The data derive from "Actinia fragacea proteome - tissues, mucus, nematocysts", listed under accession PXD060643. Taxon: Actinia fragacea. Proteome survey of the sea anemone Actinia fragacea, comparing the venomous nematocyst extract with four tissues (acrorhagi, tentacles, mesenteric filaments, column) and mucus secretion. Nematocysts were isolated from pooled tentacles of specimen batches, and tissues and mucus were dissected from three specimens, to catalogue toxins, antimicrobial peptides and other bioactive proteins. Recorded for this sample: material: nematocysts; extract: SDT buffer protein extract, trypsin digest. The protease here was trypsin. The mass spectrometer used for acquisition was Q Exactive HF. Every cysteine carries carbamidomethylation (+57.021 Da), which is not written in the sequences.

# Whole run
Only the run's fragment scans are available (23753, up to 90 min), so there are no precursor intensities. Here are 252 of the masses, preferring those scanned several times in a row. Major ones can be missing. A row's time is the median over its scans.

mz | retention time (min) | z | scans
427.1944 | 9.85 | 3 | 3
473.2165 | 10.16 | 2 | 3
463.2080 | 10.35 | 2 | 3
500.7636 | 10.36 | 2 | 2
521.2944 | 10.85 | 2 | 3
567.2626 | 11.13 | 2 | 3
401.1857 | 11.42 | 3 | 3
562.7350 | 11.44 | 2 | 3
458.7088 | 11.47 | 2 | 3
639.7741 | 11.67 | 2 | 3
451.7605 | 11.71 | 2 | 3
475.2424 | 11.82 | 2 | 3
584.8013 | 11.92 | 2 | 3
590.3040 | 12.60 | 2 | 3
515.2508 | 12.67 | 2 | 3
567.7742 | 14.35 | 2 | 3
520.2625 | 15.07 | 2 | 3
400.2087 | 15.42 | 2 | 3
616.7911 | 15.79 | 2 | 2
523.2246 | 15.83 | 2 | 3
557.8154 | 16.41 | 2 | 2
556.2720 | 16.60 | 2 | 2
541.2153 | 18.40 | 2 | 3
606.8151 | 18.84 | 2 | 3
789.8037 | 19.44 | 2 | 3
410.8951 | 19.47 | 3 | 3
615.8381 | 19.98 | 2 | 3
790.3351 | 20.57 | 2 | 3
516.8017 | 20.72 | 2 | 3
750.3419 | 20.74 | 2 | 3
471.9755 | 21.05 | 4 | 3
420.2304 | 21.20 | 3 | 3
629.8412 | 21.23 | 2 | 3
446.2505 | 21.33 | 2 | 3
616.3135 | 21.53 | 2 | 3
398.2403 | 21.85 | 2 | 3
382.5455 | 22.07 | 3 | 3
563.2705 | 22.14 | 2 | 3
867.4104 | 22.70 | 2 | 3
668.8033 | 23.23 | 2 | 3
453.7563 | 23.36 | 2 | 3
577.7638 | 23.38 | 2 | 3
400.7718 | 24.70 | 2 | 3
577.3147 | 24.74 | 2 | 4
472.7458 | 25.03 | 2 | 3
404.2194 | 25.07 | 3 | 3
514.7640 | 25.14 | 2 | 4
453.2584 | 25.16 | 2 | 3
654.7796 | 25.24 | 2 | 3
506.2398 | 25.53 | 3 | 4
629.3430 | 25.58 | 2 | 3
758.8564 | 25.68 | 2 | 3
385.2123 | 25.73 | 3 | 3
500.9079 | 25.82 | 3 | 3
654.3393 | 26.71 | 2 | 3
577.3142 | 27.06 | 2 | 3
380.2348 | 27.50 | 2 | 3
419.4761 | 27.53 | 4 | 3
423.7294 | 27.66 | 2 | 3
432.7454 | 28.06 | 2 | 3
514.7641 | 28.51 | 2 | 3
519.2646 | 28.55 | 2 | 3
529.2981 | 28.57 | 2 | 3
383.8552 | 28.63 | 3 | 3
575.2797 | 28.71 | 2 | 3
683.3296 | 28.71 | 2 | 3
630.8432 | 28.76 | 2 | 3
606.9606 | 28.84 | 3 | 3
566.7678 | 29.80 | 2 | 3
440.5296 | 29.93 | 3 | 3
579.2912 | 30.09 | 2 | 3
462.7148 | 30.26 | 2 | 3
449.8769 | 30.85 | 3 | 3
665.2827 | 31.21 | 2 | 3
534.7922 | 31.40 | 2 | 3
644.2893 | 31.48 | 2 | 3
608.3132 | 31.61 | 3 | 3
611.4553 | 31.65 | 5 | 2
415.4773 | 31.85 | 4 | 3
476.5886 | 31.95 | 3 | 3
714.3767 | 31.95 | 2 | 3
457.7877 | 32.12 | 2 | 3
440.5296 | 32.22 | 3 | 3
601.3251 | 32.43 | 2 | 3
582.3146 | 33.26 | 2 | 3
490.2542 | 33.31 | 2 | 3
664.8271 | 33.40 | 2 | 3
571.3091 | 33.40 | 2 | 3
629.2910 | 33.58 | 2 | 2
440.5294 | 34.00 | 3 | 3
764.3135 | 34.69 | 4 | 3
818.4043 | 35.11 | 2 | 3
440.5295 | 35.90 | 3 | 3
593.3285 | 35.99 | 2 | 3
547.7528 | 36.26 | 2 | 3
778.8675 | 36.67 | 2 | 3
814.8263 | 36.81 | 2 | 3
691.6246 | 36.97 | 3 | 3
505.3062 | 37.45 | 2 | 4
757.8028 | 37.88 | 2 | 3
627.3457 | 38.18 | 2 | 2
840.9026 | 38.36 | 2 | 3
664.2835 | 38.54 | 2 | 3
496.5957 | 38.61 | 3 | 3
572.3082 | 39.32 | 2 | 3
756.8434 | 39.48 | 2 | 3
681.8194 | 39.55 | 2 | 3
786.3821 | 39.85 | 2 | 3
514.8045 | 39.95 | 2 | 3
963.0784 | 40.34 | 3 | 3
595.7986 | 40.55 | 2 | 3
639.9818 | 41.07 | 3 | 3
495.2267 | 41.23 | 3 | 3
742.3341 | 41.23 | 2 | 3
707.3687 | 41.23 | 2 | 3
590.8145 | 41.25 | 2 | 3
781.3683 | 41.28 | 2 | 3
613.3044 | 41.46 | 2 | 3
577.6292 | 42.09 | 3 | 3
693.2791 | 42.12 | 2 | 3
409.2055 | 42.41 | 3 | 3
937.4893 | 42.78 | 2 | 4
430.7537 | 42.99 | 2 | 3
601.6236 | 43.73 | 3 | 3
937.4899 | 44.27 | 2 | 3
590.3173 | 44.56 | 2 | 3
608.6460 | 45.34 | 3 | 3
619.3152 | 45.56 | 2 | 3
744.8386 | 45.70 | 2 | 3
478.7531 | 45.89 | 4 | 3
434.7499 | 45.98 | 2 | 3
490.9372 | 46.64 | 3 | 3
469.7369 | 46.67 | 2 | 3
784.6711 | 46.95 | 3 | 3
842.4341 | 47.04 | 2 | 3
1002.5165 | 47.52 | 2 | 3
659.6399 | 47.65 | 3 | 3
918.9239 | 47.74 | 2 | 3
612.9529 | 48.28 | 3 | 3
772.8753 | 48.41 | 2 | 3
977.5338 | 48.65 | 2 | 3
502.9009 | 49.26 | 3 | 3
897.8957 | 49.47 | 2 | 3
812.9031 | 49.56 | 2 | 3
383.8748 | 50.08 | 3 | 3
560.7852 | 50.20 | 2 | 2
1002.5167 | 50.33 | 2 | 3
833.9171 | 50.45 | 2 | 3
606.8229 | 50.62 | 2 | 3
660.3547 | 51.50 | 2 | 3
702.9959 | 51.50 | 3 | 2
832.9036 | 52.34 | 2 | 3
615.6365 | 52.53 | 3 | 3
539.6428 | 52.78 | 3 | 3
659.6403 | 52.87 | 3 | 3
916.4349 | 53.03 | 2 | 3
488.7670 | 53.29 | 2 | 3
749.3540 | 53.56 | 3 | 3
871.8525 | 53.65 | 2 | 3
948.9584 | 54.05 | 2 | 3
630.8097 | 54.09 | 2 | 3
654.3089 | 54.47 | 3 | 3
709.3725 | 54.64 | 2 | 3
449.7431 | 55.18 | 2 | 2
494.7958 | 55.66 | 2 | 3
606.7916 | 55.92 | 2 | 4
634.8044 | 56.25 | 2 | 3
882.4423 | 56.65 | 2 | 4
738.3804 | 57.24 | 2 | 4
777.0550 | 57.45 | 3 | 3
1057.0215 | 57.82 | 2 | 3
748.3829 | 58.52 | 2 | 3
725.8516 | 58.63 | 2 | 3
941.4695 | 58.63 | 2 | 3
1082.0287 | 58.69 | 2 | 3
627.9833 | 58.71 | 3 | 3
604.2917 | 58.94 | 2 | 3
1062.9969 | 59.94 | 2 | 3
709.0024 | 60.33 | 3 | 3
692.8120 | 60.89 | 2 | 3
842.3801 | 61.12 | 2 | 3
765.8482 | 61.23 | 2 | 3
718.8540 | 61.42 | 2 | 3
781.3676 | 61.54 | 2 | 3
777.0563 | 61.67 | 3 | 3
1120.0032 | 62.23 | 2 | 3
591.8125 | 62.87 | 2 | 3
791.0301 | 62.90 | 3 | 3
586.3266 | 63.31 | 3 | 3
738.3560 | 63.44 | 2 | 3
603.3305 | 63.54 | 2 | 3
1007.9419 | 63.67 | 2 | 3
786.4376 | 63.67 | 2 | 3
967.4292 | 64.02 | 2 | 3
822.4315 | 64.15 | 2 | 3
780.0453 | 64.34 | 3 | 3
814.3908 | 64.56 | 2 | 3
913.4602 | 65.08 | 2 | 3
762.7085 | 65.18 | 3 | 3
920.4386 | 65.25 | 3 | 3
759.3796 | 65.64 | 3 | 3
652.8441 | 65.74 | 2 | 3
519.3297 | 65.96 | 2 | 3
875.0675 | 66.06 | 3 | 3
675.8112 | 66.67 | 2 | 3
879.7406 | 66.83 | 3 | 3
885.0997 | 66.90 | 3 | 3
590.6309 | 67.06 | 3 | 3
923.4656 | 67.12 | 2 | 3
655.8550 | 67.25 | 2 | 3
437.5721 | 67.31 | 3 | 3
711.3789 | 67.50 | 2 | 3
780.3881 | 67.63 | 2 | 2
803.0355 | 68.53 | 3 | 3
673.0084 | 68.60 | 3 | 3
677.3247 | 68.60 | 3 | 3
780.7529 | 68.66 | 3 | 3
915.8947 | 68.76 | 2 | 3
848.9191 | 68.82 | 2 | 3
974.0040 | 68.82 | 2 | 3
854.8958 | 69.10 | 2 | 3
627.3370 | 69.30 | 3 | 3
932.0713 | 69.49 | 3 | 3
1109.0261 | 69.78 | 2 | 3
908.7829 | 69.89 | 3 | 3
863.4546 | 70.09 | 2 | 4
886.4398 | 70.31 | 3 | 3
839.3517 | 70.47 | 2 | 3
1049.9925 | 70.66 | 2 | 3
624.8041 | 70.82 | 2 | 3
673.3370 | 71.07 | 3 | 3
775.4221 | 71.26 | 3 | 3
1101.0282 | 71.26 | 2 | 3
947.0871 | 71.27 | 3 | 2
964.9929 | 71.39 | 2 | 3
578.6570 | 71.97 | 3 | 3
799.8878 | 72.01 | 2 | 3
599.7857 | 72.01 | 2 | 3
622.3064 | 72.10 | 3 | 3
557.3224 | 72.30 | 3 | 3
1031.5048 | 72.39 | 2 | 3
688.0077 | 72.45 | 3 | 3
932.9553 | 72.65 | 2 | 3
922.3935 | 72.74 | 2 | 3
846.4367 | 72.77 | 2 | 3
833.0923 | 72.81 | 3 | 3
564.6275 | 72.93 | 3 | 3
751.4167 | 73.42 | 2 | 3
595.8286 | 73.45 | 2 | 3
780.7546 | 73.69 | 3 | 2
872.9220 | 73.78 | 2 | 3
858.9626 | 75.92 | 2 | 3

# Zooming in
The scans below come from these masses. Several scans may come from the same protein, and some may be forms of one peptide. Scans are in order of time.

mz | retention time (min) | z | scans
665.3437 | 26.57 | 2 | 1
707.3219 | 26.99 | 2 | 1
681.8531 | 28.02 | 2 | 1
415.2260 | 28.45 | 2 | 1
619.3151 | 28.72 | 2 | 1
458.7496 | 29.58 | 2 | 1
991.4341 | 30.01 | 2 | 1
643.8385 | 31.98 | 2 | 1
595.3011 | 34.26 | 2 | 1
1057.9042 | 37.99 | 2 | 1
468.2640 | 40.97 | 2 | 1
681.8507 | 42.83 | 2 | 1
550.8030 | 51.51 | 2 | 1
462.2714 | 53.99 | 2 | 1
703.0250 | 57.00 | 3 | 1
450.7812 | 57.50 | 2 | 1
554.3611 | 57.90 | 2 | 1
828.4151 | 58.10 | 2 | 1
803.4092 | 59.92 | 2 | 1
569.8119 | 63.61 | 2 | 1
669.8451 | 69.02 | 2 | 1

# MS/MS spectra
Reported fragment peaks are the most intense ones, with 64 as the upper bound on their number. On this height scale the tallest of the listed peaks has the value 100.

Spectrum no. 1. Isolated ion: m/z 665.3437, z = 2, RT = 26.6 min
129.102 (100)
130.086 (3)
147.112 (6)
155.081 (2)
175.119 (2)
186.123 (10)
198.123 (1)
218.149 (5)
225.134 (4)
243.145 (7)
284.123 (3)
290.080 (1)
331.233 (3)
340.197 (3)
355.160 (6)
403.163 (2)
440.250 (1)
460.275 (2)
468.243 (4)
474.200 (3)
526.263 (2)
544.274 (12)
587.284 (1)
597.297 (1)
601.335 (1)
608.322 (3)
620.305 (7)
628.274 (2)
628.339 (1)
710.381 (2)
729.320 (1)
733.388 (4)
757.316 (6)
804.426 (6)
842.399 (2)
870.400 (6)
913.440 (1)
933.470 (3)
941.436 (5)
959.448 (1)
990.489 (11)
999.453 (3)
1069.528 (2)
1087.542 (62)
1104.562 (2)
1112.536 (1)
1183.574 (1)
Marked peaks:
m/z 147.112: y1 +K
m/z 218.149: y2 +A
m/z 331.233: y3 +L
m/z 460.275: y4 +E
m/z 620.305: y5 +C
m/z 733.388: y6 +I
m/z 804.426: y7 +A
m/z 933.470: y8 +E
m/z 990.489: y9 +G
m/z 1087.542: y10 +P
m/z 544.274: y10++
m/z 608.322: y11++ +K
m/z 243.145: b3 +GGK
m/z 340.197: b4 +P
m/z 526.263: b6 +GE
m/z 597.297: b7 +A
m/z 710.381: b8 +I
m/z 999.453: b10 +CE
m/z 1112.536: b11 +L
m/z 1183.574: b12 +A
m/z 129.102: y1-H2O
m/z 130.086: y1-NH3
m/z 1069.528: y10-H2O
m/z 225.134: b3-H2O
m/z 155.081: int(PG)
m/z 186.123: int(GK)
m/z 284.123: int(PGE)
m/z 290.080: int(CE)
m/z 355.160: int(PGEA)
m/z 403.163: int(ICE)
m/z 468.243: int(PGEAI)
m/z 474.200: int(EAIC)
m/z 628.274: int(PGEAIC)
Leading candidate: GGKPGEAICELAK
Assignment confidence: 99%
Competing matches: n/a

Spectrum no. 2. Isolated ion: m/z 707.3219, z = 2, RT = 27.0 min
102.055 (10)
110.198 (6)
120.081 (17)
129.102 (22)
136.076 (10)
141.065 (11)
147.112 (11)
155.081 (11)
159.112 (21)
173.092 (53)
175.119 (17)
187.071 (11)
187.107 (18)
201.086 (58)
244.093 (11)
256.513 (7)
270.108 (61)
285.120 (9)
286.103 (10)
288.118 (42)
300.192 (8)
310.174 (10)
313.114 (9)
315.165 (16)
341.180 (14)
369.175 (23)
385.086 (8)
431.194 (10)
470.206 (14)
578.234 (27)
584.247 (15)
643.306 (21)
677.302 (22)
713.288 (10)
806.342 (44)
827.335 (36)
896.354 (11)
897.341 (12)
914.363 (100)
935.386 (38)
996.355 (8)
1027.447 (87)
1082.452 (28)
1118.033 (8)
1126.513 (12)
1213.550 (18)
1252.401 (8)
Marked peaks:
m/z 147.112: y1 +K
m/z 310.174: y2 +Y
m/z 470.206: y3 +C
m/z 584.247: y4 +N
m/z 713.288: y5 +E
m/z 827.335: y6 +N
m/z 914.363: y7 +S
m/z 1027.447: y8 +L
m/z 1126.513: y9 +V
m/z 1213.550: y10 +S
m/z 201.086: b2 +AE
m/z 288.118: b3 +S
m/z 129.102: y1-H2O
m/z 896.354: y7-H2O
m/z 897.341: y7-NH3
m/z 270.108: b3-H2O
m/z 369.175: b4-H2O
m/z 173.092: a2
m/z 159.112: int(SV-CO)
m/z 187.107: int(SV)
m/z 300.192: int(SVL)
m/z 315.165: int(LSN)
m/z 102.055: immonium E
m/z 136.076: immonium Y
Leading candidate: AESVLSNENCYK
Assignment confidence: 99%
Competing matches: n/a
Probably co-isolated: ADGSFEEVQCDR, 2+, precursor 706.79. Ions: y1 175.119, b2 187.071, b3 244.093, y4 578.234, y5 677.302, y6 806.342, y7 935.386, y8 1082.452

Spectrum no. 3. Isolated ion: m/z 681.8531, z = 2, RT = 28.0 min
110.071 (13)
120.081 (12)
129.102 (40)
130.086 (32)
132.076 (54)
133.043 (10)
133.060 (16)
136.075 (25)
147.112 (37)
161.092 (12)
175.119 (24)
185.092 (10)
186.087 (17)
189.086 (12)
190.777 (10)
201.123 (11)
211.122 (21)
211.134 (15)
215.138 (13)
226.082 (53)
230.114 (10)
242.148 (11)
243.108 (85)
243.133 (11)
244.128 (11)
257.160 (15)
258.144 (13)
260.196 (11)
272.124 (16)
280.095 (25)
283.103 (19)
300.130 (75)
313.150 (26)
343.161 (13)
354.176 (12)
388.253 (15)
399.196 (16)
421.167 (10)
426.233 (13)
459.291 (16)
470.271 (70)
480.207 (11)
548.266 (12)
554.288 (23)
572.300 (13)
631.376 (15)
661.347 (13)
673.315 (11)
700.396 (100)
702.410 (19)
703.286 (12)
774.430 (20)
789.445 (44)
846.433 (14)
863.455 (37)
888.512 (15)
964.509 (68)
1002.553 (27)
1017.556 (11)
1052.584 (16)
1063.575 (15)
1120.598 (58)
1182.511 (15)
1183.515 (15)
Marked peaks:
m/z 147.112: y1 +K
m/z 388.253: y3 +IQ
m/z 459.291: y4 +A
m/z 700.396: y7 +PSG
m/z 863.455: y8 +Y
m/z 964.509: y9 +T
m/z 1063.575: y10 +V
m/z 1120.598: y11 +G
m/z 243.108: b2 +NQ
m/z 300.130: b3 +G
m/z 399.196: b4 +V
m/z 129.102: y1-H2O
m/z 130.086: y1-NH3
m/z 257.160: y2-H2O
m/z 258.144: y2-NH3
m/z 846.433: y8-NH3
m/z 226.082: b2-NH3
m/z 283.103: b3-NH3
m/z 185.092: int(PS)
m/z 186.087: int(QG)
m/z 201.123: int(VT)
m/z 242.148: int(IQ)
m/z 313.150: int(PSGA)
m/z 426.233: int(PSGAI)
m/z 554.288: int(PSGAIQ)
m/z 136.075: immonium Y
Leading candidate: NQGVTYPSGAIQK
Assignment confidence: 99%
Competing matches: n/a

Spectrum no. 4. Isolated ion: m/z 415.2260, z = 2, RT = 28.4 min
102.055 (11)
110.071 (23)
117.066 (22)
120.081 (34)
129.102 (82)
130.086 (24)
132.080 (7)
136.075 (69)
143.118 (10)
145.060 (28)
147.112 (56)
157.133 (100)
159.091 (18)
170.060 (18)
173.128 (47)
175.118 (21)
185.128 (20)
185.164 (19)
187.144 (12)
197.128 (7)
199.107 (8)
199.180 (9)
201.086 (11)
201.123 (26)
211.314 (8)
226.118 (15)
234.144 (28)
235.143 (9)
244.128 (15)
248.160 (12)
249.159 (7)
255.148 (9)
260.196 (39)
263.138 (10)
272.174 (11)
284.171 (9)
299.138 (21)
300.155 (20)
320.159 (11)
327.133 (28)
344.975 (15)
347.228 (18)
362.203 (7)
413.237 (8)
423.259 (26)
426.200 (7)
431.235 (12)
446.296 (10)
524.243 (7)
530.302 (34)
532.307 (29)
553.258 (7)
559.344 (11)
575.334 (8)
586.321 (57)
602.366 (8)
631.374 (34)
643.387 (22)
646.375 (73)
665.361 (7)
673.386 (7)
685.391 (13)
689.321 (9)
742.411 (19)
Marked peaks:
m/z 147.112: y1 +K
m/z 260.196: y2 +I
m/z 423.259: y3 +Y
m/z 586.321: y4 +Y
m/z 685.391: y5 +V
m/z 742.411: y6 +G
m/z 145.060: b2 +SG
m/z 244.128: b3 +V
m/z 129.102: y1-H2O
m/z 130.086: y1-NH3
m/z 226.118: b3-H2O
m/z 117.066: a2
m/z 320.159: int(GVY)
m/z 426.200: int(VYY)
m/z 136.075: immonium Y
Leading candidate: SGVYYIK
Assignment confidence: 99%
Competing matches: n/a

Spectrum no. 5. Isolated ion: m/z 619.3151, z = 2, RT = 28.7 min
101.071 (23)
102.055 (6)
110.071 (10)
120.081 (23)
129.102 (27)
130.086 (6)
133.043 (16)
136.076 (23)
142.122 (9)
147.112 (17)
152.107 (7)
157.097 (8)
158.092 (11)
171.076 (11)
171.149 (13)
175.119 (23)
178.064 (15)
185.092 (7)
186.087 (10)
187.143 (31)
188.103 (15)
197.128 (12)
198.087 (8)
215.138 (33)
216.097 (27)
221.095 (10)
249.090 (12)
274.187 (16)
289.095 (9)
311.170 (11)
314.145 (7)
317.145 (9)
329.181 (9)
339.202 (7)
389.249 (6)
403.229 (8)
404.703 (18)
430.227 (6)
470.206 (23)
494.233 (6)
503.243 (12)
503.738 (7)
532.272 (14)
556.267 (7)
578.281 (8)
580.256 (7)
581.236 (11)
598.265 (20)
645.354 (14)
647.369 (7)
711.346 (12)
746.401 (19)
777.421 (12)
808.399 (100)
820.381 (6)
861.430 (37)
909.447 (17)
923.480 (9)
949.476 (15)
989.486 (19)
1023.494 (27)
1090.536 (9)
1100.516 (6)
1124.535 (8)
Marked peaks:
m/z 147.112: y1 +K
m/z 470.206: y3 +CY
m/z 598.265: y4 +Q
m/z 711.346: y5 +I
m/z 808.399: y6 +P
m/z 404.703: y6++
m/z 909.447: y7 +T
m/z 1023.494: y8 +N
m/z 1124.535: y9 +T
m/z 215.138: b2 +LT
m/z 329.181: b3 +N
m/z 430.227: b4 +T
m/z 129.102: y1-H2O
m/z 130.086: y1-NH3
m/z 580.256: y4-H2O
m/z 581.236: y4-NH3
m/z 503.243: y8-H2O++
m/z 503.738: y8-NH3++
m/z 197.128: b2-H2O
m/z 311.170: b3-H2O
m/z 187.143: a2
m/z 188.103: int(TN-CO)
m/z 198.087: int(TN-H2O)
m/z 216.097: int(TN)
m/z 289.095: int(QC)
m/z 317.145: int(TNT)
m/z 339.202: int(PIQ)
m/z 101.071: immonium Q
m/z 133.043: immonium C(cam)
m/z 136.076: immonium Y
Leading candidate: LTNTPIQCYK
Assignment confidence: 99%
Competing matches: n/a

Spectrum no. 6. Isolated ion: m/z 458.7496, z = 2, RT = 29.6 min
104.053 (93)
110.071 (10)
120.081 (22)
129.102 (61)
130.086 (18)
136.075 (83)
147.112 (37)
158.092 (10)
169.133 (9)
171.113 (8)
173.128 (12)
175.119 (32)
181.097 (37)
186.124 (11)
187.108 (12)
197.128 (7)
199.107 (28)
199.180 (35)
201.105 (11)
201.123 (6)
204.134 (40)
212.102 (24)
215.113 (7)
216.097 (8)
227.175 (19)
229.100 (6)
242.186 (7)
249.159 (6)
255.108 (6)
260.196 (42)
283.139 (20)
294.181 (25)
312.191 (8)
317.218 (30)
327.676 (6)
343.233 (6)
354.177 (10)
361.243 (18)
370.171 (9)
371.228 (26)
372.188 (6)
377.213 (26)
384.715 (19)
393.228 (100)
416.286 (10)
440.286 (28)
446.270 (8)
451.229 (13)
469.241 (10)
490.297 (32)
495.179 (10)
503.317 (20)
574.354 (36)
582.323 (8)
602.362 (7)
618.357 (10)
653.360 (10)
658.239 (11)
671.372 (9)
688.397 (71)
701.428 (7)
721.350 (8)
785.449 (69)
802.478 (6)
Marked peaks:
m/z 147.112: y1 +K
m/z 204.134: y2 +G
m/z 317.218: y3 +L
m/z 416.286: y4 +V
m/z 503.317: y5 +S
m/z 574.354: y6 +A
m/z 688.397: y7 +N
m/z 785.449: y8 +P
m/z 393.228: y8++
m/z 229.100: b2 +MP
m/z 129.102: y1-H2O
m/z 130.086: y1-NH3
m/z 186.124: y2-H2O
m/z 187.108: y2-NH3
m/z 671.372: y7-NH3
m/z 384.715: y8-NH3++
m/z 201.105: a2
m/z 171.113: int(LG)
m/z 212.102: int(PN)
m/z 283.139: int(PNA)
m/z 370.171: int(PNAS)
m/z 371.228: int(ASVL)
m/z 372.188: int(NASV)
m/z 469.241: int(PNASV)
m/z 582.323: int(PNASVL)
m/z 104.053: immonium M
Leading candidate: MPNASVLGK
Assignment confidence: 99%
Competing matches: n/a

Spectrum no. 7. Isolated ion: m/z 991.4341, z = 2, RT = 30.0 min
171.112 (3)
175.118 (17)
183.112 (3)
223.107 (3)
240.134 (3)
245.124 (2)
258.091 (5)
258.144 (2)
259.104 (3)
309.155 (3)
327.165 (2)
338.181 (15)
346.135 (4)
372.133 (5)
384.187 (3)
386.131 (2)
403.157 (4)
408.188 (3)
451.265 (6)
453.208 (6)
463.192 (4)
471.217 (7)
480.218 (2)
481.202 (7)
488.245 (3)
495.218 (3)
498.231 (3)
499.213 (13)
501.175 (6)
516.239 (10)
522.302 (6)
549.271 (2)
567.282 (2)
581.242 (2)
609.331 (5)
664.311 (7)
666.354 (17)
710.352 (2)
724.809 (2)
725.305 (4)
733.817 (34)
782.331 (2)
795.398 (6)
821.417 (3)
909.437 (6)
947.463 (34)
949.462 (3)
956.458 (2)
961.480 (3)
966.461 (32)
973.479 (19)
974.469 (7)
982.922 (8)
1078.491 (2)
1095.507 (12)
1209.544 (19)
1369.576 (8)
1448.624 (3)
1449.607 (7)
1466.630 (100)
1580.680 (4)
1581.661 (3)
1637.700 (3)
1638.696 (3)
Marked peaks:
m/z 175.118: y1 +R
m/z 338.181: y2 +Y
m/z 451.265: y3 +I
m/z 522.302: y4 +A
m/z 609.331: y5 +S
m/z 666.354: y6 +G
m/z 795.398: y7 +E
m/z 909.437: y8 +N
m/z 966.461: y9 +G
m/z 1095.507: y10 +E
m/z 1209.544: y11 +N
m/z 1369.576: y12 +C
m/z 1466.630: y13 +P
m/z 733.817: y13++
m/z 1580.680: y14 +N
m/z 1637.700: y15 +G
m/z 171.112: b2 +IG
m/z 258.144: b3 +S
m/z 516.239: b6 +SGN
m/z 1448.624: y13-H2O
m/z 1449.607: y13-NH3
m/z 724.809: y13-H2O++
m/z 725.305: y13-NH3++
m/z 782.331: y14-NH3++
m/z 240.134: b3-H2O
m/z 327.165: b4-H2O
m/z 384.187: b5-H2O
m/z 498.231: b6-H2O
m/z 499.213: b6-NH3
m/z 488.245: a6
m/z 982.922: precursor-NH3++
m/z 258.091: int(PC)
m/z 259.104: int(SGN)
m/z 346.135: int(SSGN)
m/z 372.133: int(NPC)
m/z 501.175: int(PCNE)
m/z 1638.696: y15 isotope
Leading candidate: IGSSGNPCNEGNEGSAIYR
Assignment confidence: 99%
Competing matches: n/a

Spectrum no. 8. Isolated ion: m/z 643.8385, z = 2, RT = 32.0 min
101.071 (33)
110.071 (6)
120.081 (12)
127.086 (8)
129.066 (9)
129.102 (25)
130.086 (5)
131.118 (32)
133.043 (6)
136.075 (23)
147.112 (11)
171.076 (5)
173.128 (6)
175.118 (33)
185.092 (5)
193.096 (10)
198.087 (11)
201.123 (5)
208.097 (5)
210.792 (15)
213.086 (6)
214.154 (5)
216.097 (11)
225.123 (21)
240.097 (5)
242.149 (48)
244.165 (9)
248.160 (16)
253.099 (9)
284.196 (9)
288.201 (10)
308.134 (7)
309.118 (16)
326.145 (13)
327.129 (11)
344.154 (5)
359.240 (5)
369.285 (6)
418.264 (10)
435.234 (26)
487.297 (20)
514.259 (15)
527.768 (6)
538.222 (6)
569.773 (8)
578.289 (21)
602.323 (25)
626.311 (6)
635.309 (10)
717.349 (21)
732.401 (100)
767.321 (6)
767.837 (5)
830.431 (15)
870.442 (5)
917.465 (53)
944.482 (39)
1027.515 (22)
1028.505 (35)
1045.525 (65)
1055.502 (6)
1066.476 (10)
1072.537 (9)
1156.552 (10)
Marked peaks:
m/z 175.118: y1 +R
m/z 288.201: y2 +L
m/z 359.240: y3 +A
m/z 487.297: y4 +Q
m/z 602.323: y5 +D
m/z 717.349: y6 +D
m/z 830.431: y7 +L
m/z 917.465: y8 +S
m/z 1045.525: y9 +Q
m/z 242.149: b2 +LQ
m/z 1027.515: y9-H2O
m/z 1028.505: y9-NH3
m/z 514.259: y9-H2O++
m/z 1156.552: y10-NH3
m/z 578.289: y10-H2O++
m/z 225.123: b2-NH3
m/z 214.154: a2
m/z 173.128: int(SL-CO)
m/z 198.087: int(QS-H2O)
m/z 201.123: int(SL)
m/z 216.097: int(QS)
m/z 326.145: int(QQS-H2O)
m/z 344.154: int(QQS)
m/z 101.071: immonium Q
Leading candidate: LQQSLDDQALR
Assignment confidence: 99%
Competing matches: n/a

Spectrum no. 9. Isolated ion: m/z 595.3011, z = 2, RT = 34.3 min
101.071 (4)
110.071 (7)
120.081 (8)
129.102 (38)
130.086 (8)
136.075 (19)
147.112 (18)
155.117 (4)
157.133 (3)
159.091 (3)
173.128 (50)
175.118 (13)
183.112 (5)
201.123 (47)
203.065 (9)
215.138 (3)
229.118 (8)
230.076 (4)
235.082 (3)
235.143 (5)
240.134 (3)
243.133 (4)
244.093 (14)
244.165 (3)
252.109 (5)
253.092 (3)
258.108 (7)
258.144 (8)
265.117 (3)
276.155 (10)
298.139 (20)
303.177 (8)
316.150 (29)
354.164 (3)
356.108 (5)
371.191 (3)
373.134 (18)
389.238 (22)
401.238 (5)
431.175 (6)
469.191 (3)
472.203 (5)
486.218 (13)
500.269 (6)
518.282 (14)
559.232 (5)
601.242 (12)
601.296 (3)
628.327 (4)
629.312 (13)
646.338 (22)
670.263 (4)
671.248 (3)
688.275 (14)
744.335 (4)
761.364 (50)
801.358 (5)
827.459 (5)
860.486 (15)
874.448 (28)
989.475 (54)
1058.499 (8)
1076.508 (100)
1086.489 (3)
Marked peaks:
m/z 147.112: y1 +K
m/z 276.155: y2 +E
m/z 389.238: y3 +L
m/z 518.282: y4 +E
m/z 646.338: y5 +Q
m/z 761.364: y6 +D
m/z 874.448: y7 +I
m/z 989.475: y8 +D
m/z 1076.508: y9 +S
m/z 201.123: b2 +IS
m/z 316.150: b3 +D
m/z 801.358: b7
m/z 129.102: y1-H2O
m/z 130.086: y1-NH3
m/z 258.144: y2-H2O
m/z 500.269: y4-H2O
m/z 628.327: y5-H2O
m/z 629.312: y5-NH3
m/z 744.335: y6-NH3
m/z 1058.499: y9-H2O
m/z 183.112: b2-H2O
m/z 298.139: b3-H2O
m/z 173.128: a2
m/z 203.065: int(SD)
m/z 215.138: int(EL-CO)
m/z 229.118: int(DI)
m/z 243.133: int(EL)
m/z 244.093: int(DQ)
m/z 258.108: int(QE)
m/z 371.191: int(QEL)
m/z 373.134: int(DQE)
m/z 431.175: int(SDID)
m/z 472.203: int(DIDQ)
m/z 486.218: int(IDQE)
m/z 101.071: immonium Q
Leading candidate: ISDIDQELEK
Assignment confidence: 99%
Competing matches: n/a

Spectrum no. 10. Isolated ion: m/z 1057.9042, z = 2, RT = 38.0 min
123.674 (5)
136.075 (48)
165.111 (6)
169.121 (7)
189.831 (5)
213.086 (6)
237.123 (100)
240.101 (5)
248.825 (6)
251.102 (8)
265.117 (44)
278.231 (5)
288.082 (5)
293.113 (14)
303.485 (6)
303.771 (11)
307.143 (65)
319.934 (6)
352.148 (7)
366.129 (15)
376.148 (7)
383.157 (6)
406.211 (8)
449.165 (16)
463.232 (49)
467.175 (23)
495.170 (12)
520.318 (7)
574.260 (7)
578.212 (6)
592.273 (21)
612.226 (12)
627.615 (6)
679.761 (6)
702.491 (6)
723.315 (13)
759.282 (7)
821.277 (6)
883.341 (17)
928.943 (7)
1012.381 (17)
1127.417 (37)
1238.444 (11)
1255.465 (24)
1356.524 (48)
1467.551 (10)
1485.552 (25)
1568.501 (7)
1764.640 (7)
Marked peaks:
m/z 307.143: y2 +CK
m/z 406.211: y3 +V
m/z 463.232: y4 +G
m/z 592.273: y5 +E
m/z 723.315: y6 +M
m/z 883.341: y7 +C
m/z 1012.381: y8 +E
m/z 1127.417: y9 +D
m/z 1255.465: y10 +Q
m/z 1356.524: y11 +T
m/z 1485.552: y12 +E
m/z 265.117: b2 +TY
m/z 352.148: b3 +S
m/z 467.175: b4 +D
m/z 759.282: b6 +YE
m/z 574.260: y5-H2O
m/z 1238.444: y10-NH3
m/z 1467.551: y12-H2O
m/z 449.165: b4-H2O
m/z 612.226: b5-H2O
m/z 237.123: a2
m/z 251.102: int(YS)
m/z 293.113: int(YE)
m/z 366.129: int(YSD)
m/z 495.170: int(SDYE)
m/z 136.075: immonium Y
Leading candidate: TYSDYETQDECMEGVCK
Assignment confidence: 99%
Competing matches: n/a

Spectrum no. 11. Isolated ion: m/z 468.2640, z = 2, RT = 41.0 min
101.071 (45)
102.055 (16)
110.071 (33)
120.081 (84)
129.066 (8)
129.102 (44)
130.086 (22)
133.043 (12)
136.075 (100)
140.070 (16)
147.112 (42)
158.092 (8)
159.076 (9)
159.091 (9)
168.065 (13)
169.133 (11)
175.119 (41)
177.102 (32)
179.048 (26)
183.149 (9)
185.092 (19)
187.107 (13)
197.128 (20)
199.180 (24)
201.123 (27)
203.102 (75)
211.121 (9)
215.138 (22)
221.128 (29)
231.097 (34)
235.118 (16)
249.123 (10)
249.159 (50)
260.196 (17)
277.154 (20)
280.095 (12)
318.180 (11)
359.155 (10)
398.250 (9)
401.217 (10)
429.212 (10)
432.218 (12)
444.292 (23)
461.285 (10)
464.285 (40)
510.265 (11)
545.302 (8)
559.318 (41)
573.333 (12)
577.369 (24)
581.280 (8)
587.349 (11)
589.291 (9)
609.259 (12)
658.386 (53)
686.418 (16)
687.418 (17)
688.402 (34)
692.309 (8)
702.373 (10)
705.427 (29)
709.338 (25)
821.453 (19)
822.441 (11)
Marked peaks:
m/z 147.112: y1 +K
m/z 260.196: y2 +L
m/z 464.285: y4 +GF
m/z 577.369: y5 +I
m/z 705.427: y6 +Q
m/z 231.097: b2 +TE
m/z 359.155: b3 +Q
m/z 129.102: y1-H2O
m/z 130.086: y1-NH3
m/z 688.402: y6-NH3
m/z 203.102: a2
m/z 318.180: int(IGF)
m/z 101.071: immonium Q
m/z 102.055: immonium E
m/z 120.081: immonium F
Leading candidate: TEQIGFLK
Assignment confidence: 99%
Competing matches: n/a

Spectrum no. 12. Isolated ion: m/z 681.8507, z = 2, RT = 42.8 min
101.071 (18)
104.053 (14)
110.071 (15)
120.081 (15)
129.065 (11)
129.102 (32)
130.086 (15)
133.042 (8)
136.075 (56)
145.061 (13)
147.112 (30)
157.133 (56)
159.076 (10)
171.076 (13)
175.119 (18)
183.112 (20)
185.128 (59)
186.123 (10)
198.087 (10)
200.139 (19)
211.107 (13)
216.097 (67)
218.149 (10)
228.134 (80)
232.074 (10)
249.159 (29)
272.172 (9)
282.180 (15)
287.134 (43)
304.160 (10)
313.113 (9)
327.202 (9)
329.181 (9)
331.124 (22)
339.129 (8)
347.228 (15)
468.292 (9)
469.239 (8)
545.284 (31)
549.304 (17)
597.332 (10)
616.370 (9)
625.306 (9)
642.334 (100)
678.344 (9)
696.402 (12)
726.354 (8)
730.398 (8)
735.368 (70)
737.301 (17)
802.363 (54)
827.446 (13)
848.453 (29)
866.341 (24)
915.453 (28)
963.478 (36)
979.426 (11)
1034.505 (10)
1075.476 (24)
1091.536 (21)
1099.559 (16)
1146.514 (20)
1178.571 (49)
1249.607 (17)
Marked peaks:
m/z 147.112: y1 +K
m/z 347.228: y3 +TV
m/z 549.304: y5 +AM
m/z 678.344: y6 +E
m/z 735.368: y7 +G
m/z 848.453: y8 +L
m/z 963.478: y9 +D
m/z 1091.536: y11 +GA
m/z 1178.571: y12 +S
m/z 1249.607: y13 +A
m/z 625.306: y13++
m/z 185.128: b2 +IA
m/z 329.181: b4 +SG
m/z 129.102: y1-H2O
m/z 130.086: y1-NH3
m/z 157.133: a2
m/z 198.087: int(ASG-H2O)
m/z 216.097: int(ASG)
m/z 287.134: int(ASGA)
m/z 331.124: int(SGAD)
m/z 104.053: immonium M
Leading candidate: IASGADLGEAMTVK
Assignment confidence: 99%
Competing matches: n/a

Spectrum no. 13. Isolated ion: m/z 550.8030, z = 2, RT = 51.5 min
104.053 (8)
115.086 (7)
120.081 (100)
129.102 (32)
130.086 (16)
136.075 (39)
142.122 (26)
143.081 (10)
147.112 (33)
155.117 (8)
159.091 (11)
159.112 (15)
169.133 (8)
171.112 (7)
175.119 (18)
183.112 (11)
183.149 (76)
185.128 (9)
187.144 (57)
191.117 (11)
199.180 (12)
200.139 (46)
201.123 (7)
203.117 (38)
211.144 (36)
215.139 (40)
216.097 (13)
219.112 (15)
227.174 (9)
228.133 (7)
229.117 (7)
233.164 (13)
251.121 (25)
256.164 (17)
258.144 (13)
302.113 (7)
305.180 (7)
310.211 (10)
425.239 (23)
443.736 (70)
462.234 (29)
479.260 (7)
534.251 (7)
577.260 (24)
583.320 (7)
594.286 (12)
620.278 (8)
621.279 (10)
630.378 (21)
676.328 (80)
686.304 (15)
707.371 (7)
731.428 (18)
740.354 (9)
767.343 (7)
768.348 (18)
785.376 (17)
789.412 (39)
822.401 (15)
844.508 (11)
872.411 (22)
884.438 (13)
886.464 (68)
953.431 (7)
Marked peaks:
m/z 147.112: y1 +K
m/z 462.234: y3 +WE
m/z 577.260: y4 +D
m/z 676.328: y5 +V
m/z 789.412: y6 +I
m/z 886.464: y7 +P
m/z 443.736: y7++
m/z 215.139: b2 +IT
m/z 129.102: y1-H2O
m/z 130.086: y1-NH3
m/z 258.144: y2-H2O
m/z 187.144: a2
m/z 310.211: int(PIV)
m/z 425.239: int(PIVD)
m/z 740.354: int(PIVDWE)
m/z 159.091: immonium W
Leading candidate: ITPIVDWEK
Assignment confidence: 99%
Competing matches: n/a

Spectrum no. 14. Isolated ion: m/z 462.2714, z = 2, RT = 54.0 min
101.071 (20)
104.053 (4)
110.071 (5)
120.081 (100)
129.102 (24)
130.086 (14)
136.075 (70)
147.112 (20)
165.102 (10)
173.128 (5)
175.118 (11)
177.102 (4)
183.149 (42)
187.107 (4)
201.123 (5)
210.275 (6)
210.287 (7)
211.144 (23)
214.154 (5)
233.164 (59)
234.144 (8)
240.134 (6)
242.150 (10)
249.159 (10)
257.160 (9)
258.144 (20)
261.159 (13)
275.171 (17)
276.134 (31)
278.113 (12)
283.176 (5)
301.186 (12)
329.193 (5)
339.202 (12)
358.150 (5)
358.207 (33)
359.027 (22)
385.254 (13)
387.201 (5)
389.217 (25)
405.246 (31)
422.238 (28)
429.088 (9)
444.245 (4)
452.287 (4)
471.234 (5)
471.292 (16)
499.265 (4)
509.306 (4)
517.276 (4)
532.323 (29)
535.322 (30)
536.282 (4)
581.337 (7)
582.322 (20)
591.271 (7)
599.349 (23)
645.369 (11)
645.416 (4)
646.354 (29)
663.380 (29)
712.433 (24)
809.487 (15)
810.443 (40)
Marked peaks:
m/z 147.112: y1 +K
m/z 275.171: y2 +Q
m/z 422.238: y3 +F
m/z 535.322: y4 +L
m/z 663.380: y5 +Q
m/z 810.443: y6 +F
m/z 261.159: b2 +IF
m/z 389.217: b3 +Q
m/z 129.102: y1-H2O
m/z 130.086: y1-NH3
m/z 257.160: y2-H2O
m/z 258.144: y2-NH3
m/z 646.354: y5-NH3
m/z 233.164: a2
m/z 517.276: int(QLFQ)
m/z 536.282: int(FQLF)
m/z 101.071: immonium Q
m/z 120.081: immonium F
Leading candidate: IFQLFQK
Assignment confidence: 99%
Competing matches: n/a

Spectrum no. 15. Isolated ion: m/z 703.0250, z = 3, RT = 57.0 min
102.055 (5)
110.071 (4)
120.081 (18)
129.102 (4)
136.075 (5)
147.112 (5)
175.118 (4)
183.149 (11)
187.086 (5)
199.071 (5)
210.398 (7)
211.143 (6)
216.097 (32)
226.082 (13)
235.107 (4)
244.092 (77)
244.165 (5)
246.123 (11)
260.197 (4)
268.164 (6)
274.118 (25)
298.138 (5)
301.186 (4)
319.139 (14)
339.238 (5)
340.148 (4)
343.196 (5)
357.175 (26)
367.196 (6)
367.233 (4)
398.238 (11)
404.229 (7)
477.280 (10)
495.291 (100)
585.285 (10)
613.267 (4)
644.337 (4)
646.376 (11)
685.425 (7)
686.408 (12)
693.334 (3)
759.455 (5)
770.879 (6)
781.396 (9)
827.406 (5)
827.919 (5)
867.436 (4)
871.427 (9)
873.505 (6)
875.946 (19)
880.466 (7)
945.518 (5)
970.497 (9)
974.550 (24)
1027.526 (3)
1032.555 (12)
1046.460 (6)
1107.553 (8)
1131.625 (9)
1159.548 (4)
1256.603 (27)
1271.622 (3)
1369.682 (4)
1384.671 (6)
Marked peaks:
m/z 147.112: y1 +K
m/z 244.165: y2 +P
m/z 301.186: y3 +G
m/z 398.238: y4 +P
m/z 495.291: y5 +P
m/z 871.427: y8 +FND
m/z 970.497: y9 +V
m/z 1107.553: y10 +H
m/z 1384.671: y12 +NY
m/z 770.879: y14++ +GV
m/z 875.946: y16++ +PL
m/z 244.092: b2 +NE
m/z 357.175: b3 +I
m/z 129.102: y1-H2O
m/z 867.436: y16-NH3++
m/z 226.082: b2-H2O
m/z 340.148: b3-NH3
m/z 216.097: a2
m/z 183.149: int(IP-CO)
m/z 211.143: int(IP)
m/z 268.164: int(PLG)
m/z 367.233: int(PLGV)
m/z 644.337: int(PLGVNY)
m/z 102.055: immonium E
m/z 110.071: immonium H
m/z 120.081: immonium F
m/z 136.075: immonium Y
Leading candidate: NEIPLGVNYHVFNDPPGPK
Assignment confidence: 99%
Competing matches: n/a

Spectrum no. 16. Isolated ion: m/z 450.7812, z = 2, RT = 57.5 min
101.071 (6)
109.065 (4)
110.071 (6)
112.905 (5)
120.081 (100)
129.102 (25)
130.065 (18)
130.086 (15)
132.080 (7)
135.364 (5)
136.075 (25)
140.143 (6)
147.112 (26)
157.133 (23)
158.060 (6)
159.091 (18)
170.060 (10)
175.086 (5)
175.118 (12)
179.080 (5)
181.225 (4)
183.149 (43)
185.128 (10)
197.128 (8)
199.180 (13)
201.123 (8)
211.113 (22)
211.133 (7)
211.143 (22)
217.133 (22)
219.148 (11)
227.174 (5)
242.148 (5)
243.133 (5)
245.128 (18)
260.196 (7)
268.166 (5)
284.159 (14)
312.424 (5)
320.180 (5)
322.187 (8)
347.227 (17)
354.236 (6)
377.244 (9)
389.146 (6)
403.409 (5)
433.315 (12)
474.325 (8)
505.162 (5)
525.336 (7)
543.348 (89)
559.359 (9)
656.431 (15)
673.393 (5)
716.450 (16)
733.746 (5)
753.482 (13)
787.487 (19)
Marked peaks:
m/z 147.112: y1 +K
m/z 260.196: y2 +L
m/z 347.227: y3 +S
m/z 543.348: y5 +PV
m/z 656.431: y6 +I
m/z 753.482: y7 +P
m/z 377.244: y7++
m/z 245.128: b2 +FP
m/z 129.102: y1-H2O
m/z 130.086: y1-NH3
m/z 525.336: y5-H2O
m/z 217.133: a2
m/z 183.149: int(PI-CO)
m/z 197.128: int(PV)
m/z 201.123: int(SL)
m/z 211.143: int(PI)
m/z 284.159: int(PVS)
m/z 120.081: immonium F
Leading candidate: FPIPVSLK
Assignment confidence: 99%
Competing matches: n/a

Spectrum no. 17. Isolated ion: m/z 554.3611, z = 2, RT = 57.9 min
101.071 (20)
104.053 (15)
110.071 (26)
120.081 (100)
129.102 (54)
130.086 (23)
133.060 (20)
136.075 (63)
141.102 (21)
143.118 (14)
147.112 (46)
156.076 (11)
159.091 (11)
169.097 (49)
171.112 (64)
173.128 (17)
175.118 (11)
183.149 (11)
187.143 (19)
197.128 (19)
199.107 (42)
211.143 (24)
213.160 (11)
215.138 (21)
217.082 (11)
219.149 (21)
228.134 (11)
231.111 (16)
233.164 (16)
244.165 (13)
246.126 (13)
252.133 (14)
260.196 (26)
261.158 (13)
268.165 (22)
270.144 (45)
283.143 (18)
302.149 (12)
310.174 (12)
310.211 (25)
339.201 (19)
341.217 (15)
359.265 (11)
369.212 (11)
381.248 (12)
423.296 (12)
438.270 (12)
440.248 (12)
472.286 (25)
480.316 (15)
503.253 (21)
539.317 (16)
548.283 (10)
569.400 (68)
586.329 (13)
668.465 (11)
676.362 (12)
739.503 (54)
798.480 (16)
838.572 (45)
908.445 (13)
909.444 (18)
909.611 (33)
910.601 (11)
Marked peaks:
m/z 147.112: y1 +K
m/z 260.196: y2 +L
m/z 359.265: y3 +V
m/z 569.400: y5 +PL
m/z 668.465: y6 +V
m/z 739.503: y7 +A
m/z 838.572: y8 +V
m/z 909.611: y9 +A
m/z 199.107: b2 +TP
m/z 270.144: b3 +A
m/z 369.212: b4 +V
m/z 440.248: b5 +A
m/z 539.317: b6 +V
m/z 129.102: y1-H2O
m/z 130.086: y1-NH3
m/z 252.133: b3-H2O
m/z 171.112: a2
m/z 341.217: a4
m/z 268.165: int(PAV)
m/z 310.211: int(VPL)
m/z 339.201: int(PAVA)
m/z 381.248: int(AVPL)
m/z 423.296: int(PLVL)
m/z 438.270: int(PAVAV)
Leading candidate: TPAVAVPLVLK
Assignment confidence: 99%
Competing matches: n/a

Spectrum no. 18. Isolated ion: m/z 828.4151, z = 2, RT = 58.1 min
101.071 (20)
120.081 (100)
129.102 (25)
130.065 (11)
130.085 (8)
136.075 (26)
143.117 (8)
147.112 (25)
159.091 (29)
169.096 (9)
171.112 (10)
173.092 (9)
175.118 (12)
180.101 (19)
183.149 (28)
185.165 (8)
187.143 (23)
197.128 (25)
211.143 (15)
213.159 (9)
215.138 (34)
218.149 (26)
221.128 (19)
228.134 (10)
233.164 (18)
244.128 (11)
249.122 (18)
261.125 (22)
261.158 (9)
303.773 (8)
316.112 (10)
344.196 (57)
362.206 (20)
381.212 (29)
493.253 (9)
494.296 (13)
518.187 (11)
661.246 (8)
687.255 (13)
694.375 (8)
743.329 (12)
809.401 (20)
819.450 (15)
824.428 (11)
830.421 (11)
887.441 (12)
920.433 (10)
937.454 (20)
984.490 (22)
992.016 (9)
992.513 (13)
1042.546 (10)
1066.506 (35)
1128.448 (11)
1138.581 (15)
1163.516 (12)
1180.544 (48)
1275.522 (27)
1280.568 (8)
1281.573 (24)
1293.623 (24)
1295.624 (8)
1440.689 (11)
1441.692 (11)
Marked peaks:
m/z 147.112: y1 +K
m/z 218.149: y2 +A
m/z 381.212: y3 +Y
m/z 494.296: y4 +I
m/z 694.375: y6 +AE
m/z 809.401: y7 +D
m/z 937.454: y8 +Q
m/z 1066.506: y9 +E
m/z 215.138: b2 +IT
m/z 362.206: b3 +F
m/z 129.102: y1-H2O
m/z 130.085: y1-NH3
m/z 920.433: y8-NH3
m/z 1163.516: y10-H2O
m/z 197.128: b2-H2O
m/z 344.196: b3-H2O
m/z 187.143: a2
m/z 221.128: int(TF-CO)
m/z 233.164: int(FL-CO)
m/z 249.122: int(TF)
m/z 261.158: int(FL)
m/z 316.112: int(DAE)
m/z 101.071: immonium Q
m/z 120.081: immonium F
m/z 136.075: immonium Y
Leading candidate: ITFLDEQDAEIYAK
Assignment confidence: 99%
Competing matches: n/a

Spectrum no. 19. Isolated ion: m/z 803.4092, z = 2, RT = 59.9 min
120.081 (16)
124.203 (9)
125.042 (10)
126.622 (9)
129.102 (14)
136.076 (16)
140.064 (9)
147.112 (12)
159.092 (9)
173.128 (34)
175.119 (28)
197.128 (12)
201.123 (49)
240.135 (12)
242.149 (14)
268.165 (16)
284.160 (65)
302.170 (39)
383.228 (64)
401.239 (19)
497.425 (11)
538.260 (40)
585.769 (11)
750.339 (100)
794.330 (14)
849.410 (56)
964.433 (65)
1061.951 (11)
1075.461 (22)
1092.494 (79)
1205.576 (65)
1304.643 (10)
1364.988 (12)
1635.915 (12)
Marked peaks:
m/z 175.119: y1 +R
m/z 538.260: y4 +YAE
m/z 750.339: y6 +PD
m/z 849.410: y7 +V
m/z 964.433: y8 +D
m/z 1092.494: y9 +Q
m/z 1205.576: y10 +L
m/z 1304.643: y11 +V
m/z 201.123: b2 +SL
m/z 302.170: b3 +T
m/z 401.239: b4 +V
m/z 1075.461: y9-NH3
m/z 284.160: b3-H2O
m/z 383.228: b4-H2O
m/z 173.128: a2
m/z 197.128: int(VP)
m/z 242.149: int(LQ)
m/z 136.076: immonium Y
Leading candidate: SLTVLQDVPDYAER
Assignment confidence: 99%
Competing matches: n/a

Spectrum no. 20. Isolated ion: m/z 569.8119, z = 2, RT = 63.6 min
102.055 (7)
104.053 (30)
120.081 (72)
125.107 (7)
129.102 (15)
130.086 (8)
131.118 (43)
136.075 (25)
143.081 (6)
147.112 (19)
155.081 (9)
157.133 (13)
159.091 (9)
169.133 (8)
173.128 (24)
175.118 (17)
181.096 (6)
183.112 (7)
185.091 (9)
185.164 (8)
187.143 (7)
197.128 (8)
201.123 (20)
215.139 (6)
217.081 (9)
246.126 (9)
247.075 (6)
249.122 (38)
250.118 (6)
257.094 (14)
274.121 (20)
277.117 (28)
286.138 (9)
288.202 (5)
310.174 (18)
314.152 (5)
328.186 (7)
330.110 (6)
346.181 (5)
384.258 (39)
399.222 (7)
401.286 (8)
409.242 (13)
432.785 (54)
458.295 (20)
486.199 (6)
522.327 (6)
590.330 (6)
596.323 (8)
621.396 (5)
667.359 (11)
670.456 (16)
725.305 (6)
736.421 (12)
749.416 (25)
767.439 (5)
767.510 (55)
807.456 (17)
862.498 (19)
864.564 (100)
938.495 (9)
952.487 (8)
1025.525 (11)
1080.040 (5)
Marked peaks:
m/z 147.112: y1 +K
m/z 310.174: y2 +Y
m/z 409.242: y3 +V
m/z 522.327: y4 +L
m/z 621.396: y5 +V
m/z 736.421: y6 +D
m/z 807.456: y7 +A
m/z 938.495: y8 +M
m/z 1025.525: y9 +S
m/z 201.123: b2 +LS
m/z 129.102: y1-H2O
m/z 130.086: y1-NH3
m/z 183.112: b2-H2O
m/z 314.152: b3-H2O
m/z 173.128: a2
m/z 286.138: int(ADV)
m/z 328.186: int(DVL)
m/z 399.222: int(ADVL)
m/z 104.053: immonium M
m/z 136.075: immonium Y
Leading candidate: LSMADVLVYK
Assignment confidence: 99%
Competing matches: n/a
Probably co-isolated: LCPPGLVLLR, 2+, precursor 569.34. Ions: y1 175.118, b2 274.121, y2 288.202, y3 401.286, y6 670.456, y7 767.510, y8 864.564

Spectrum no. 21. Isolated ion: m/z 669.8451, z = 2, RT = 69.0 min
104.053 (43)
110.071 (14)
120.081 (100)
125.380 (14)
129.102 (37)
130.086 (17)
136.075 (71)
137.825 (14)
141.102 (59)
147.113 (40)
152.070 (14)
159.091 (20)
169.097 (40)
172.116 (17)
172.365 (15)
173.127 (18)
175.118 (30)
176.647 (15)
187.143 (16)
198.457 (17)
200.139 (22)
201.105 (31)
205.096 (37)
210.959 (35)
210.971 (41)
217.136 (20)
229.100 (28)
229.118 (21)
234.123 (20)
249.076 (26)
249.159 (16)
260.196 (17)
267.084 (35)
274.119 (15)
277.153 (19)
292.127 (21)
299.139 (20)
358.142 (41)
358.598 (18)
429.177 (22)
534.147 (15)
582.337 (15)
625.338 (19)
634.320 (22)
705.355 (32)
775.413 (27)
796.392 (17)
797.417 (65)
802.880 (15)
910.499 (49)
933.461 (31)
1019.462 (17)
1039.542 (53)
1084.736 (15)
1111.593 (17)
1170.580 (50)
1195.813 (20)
Marked peaks:
m/z 147.113: y1 +K
m/z 260.196: y2 +L
m/z 625.338: y5 +SMF
m/z 797.417: y7 +TA
m/z 910.499: y8 +L
m/z 1039.542: y9 +E
m/z 1170.580: y10 +M
m/z 634.320: y11++ +P
m/z 169.097: b2 +AP
m/z 429.177: b4 +ME
m/z 129.102: y1-H2O
m/z 130.086: y1-NH3
m/z 141.102: a2
m/z 358.142: int(PME)
m/z 104.053: immonium M
m/z 120.081: immonium F
Leading candidate: APMELTASMFLK
Assignment confidence: 99%
Competing matches: n/a

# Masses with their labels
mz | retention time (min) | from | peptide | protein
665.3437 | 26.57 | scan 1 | GGKPGEAICELAK | Uncharacterized protein LOC116306811 (A0A6P8J433)
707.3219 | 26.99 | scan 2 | AESVLSNENCYK | Paired amphipathic helix protein Sin3b (A0A6P8GYU3)
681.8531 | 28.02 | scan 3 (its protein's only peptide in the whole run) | NQGVTYPSGAIQK | Fatty acid synthase (A0A6P8IA68) (rests on one peptide)
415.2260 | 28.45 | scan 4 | SGVYYIK | Uncharacterized skeletal organic matrix protein 5-like (A0A6P8HAA5)
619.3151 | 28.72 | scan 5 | LTNTPIQCYK | Paired amphipathic helix protein Sin3b (A0A6P8GYU3)
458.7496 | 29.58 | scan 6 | MPNASVLGK | Fucose-1-phosphate guanylyltransferase-like (A0A6P8IKK2)
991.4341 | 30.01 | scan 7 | IGSSGNPCNEGNEGSAIYR | Uncharacterized skeletal organic matrix protein 5-like (A0A6P8HAA5)
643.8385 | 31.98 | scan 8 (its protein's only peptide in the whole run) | LQQSLDDQALR | Transport and Golgi organization protein 1 homolog isoform X1 (A0A6P8I807) (rests on one peptide)
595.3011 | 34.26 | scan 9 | ISDIDQELEK | Tropomyosin-2-like (A0A6P8H2K8)
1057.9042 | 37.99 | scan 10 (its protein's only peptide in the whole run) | TYSDYETQDECMEGVCK | Enhancer of rudimentary homolog (A0A6P8J6D1) (rests on one peptide)
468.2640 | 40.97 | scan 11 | TEQIGFLK | Eukaryotic translation initiation factor 3 subunit C (A0A6P8I552)
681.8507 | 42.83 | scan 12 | IASGADLGEAMTVK | Eukaryotic translation initiation factor 3 subunit C (A0A6P8I552)
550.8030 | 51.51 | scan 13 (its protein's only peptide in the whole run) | ITPIVDWEK | Uncharacterized protein LOC116293469 (A0A6P8HLZ7) (rests on one peptide)
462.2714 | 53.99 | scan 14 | IFQLFQK | Dipeptidyl peptidase 3 (A0A6P8IXL7)
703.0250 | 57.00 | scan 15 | NEIPLGVNYHVFNDPPGPK | Fucose-1-phosphate guanylyltransferase-like (A0A6P8IKK2)
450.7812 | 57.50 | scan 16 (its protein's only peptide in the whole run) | FPIPVSLK | Ribosomal L1 domain-containing protein 1 (A0A6P8IRK3) (rests on one peptide)
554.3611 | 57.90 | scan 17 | TPAVAVPLVLK | Paired amphipathic helix protein Sin3b (A0A6P8GYU3)
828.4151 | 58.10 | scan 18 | ITFLDEQDAEIYAK | Dipeptidyl peptidase 3 (A0A6P8IXL7)
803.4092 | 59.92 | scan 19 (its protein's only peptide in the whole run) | SLTVLQDVPDYAER | Conserved oligomeric Golgi complex subunit 7 (A0A6P8IPN5) (rests on one peptide)
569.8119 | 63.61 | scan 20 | LSMADVLVYK | Fucose-1-phosphate guanylyltransferase-like (A0A6P8IKK2)
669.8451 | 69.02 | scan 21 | APMELTASMFLK | Eukaryotic translation initiation factor 3 subunit C (A0A6P8I552)

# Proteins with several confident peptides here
- Scans 2, 5 and 17: 3 peptides of Paired amphipathic helix protein Sin3b (LOC116286928, A0A6P8GYU3, Actinia tenebrosa). These scans cover residues 656-666, 991-1002 and 1204-1213 of its 1224 residues.
- Scans 4 and 7: 2 peptides of Uncharacterized skeletal organic matrix protein 5-like (LOC116287123, A0A6P8HAA5, Actinia tenebrosa). These scans cover residues 67-85 and 126-132 of its 221 residues.
- Scans 6, 15 and 20: 3 peptides of Fucose-1-phosphate guanylyltransferase-like (LOC116302230, A0A6P8IKK2, Actinia tenebrosa). These scans cover residues 69-87, 127-135 and 555-564 of its 584 residues.
- Scans 11, 12 and 21: 3 peptides of Eukaryotic translation initiation factor 3 subunit C (LOC116296209, A0A6P8I552, Actinia tenebrosa). These scans cover residues 235-246, 318-325 and 330-343 of its 895 residues.
- Scans 14 and 18: 2 peptides of Dipeptidyl peptidase 3 (LOC116306260, A0A6P8IXL7, Actinia tenebrosa). These scans cover residues 67-73 and 435-448 of its 731 residues.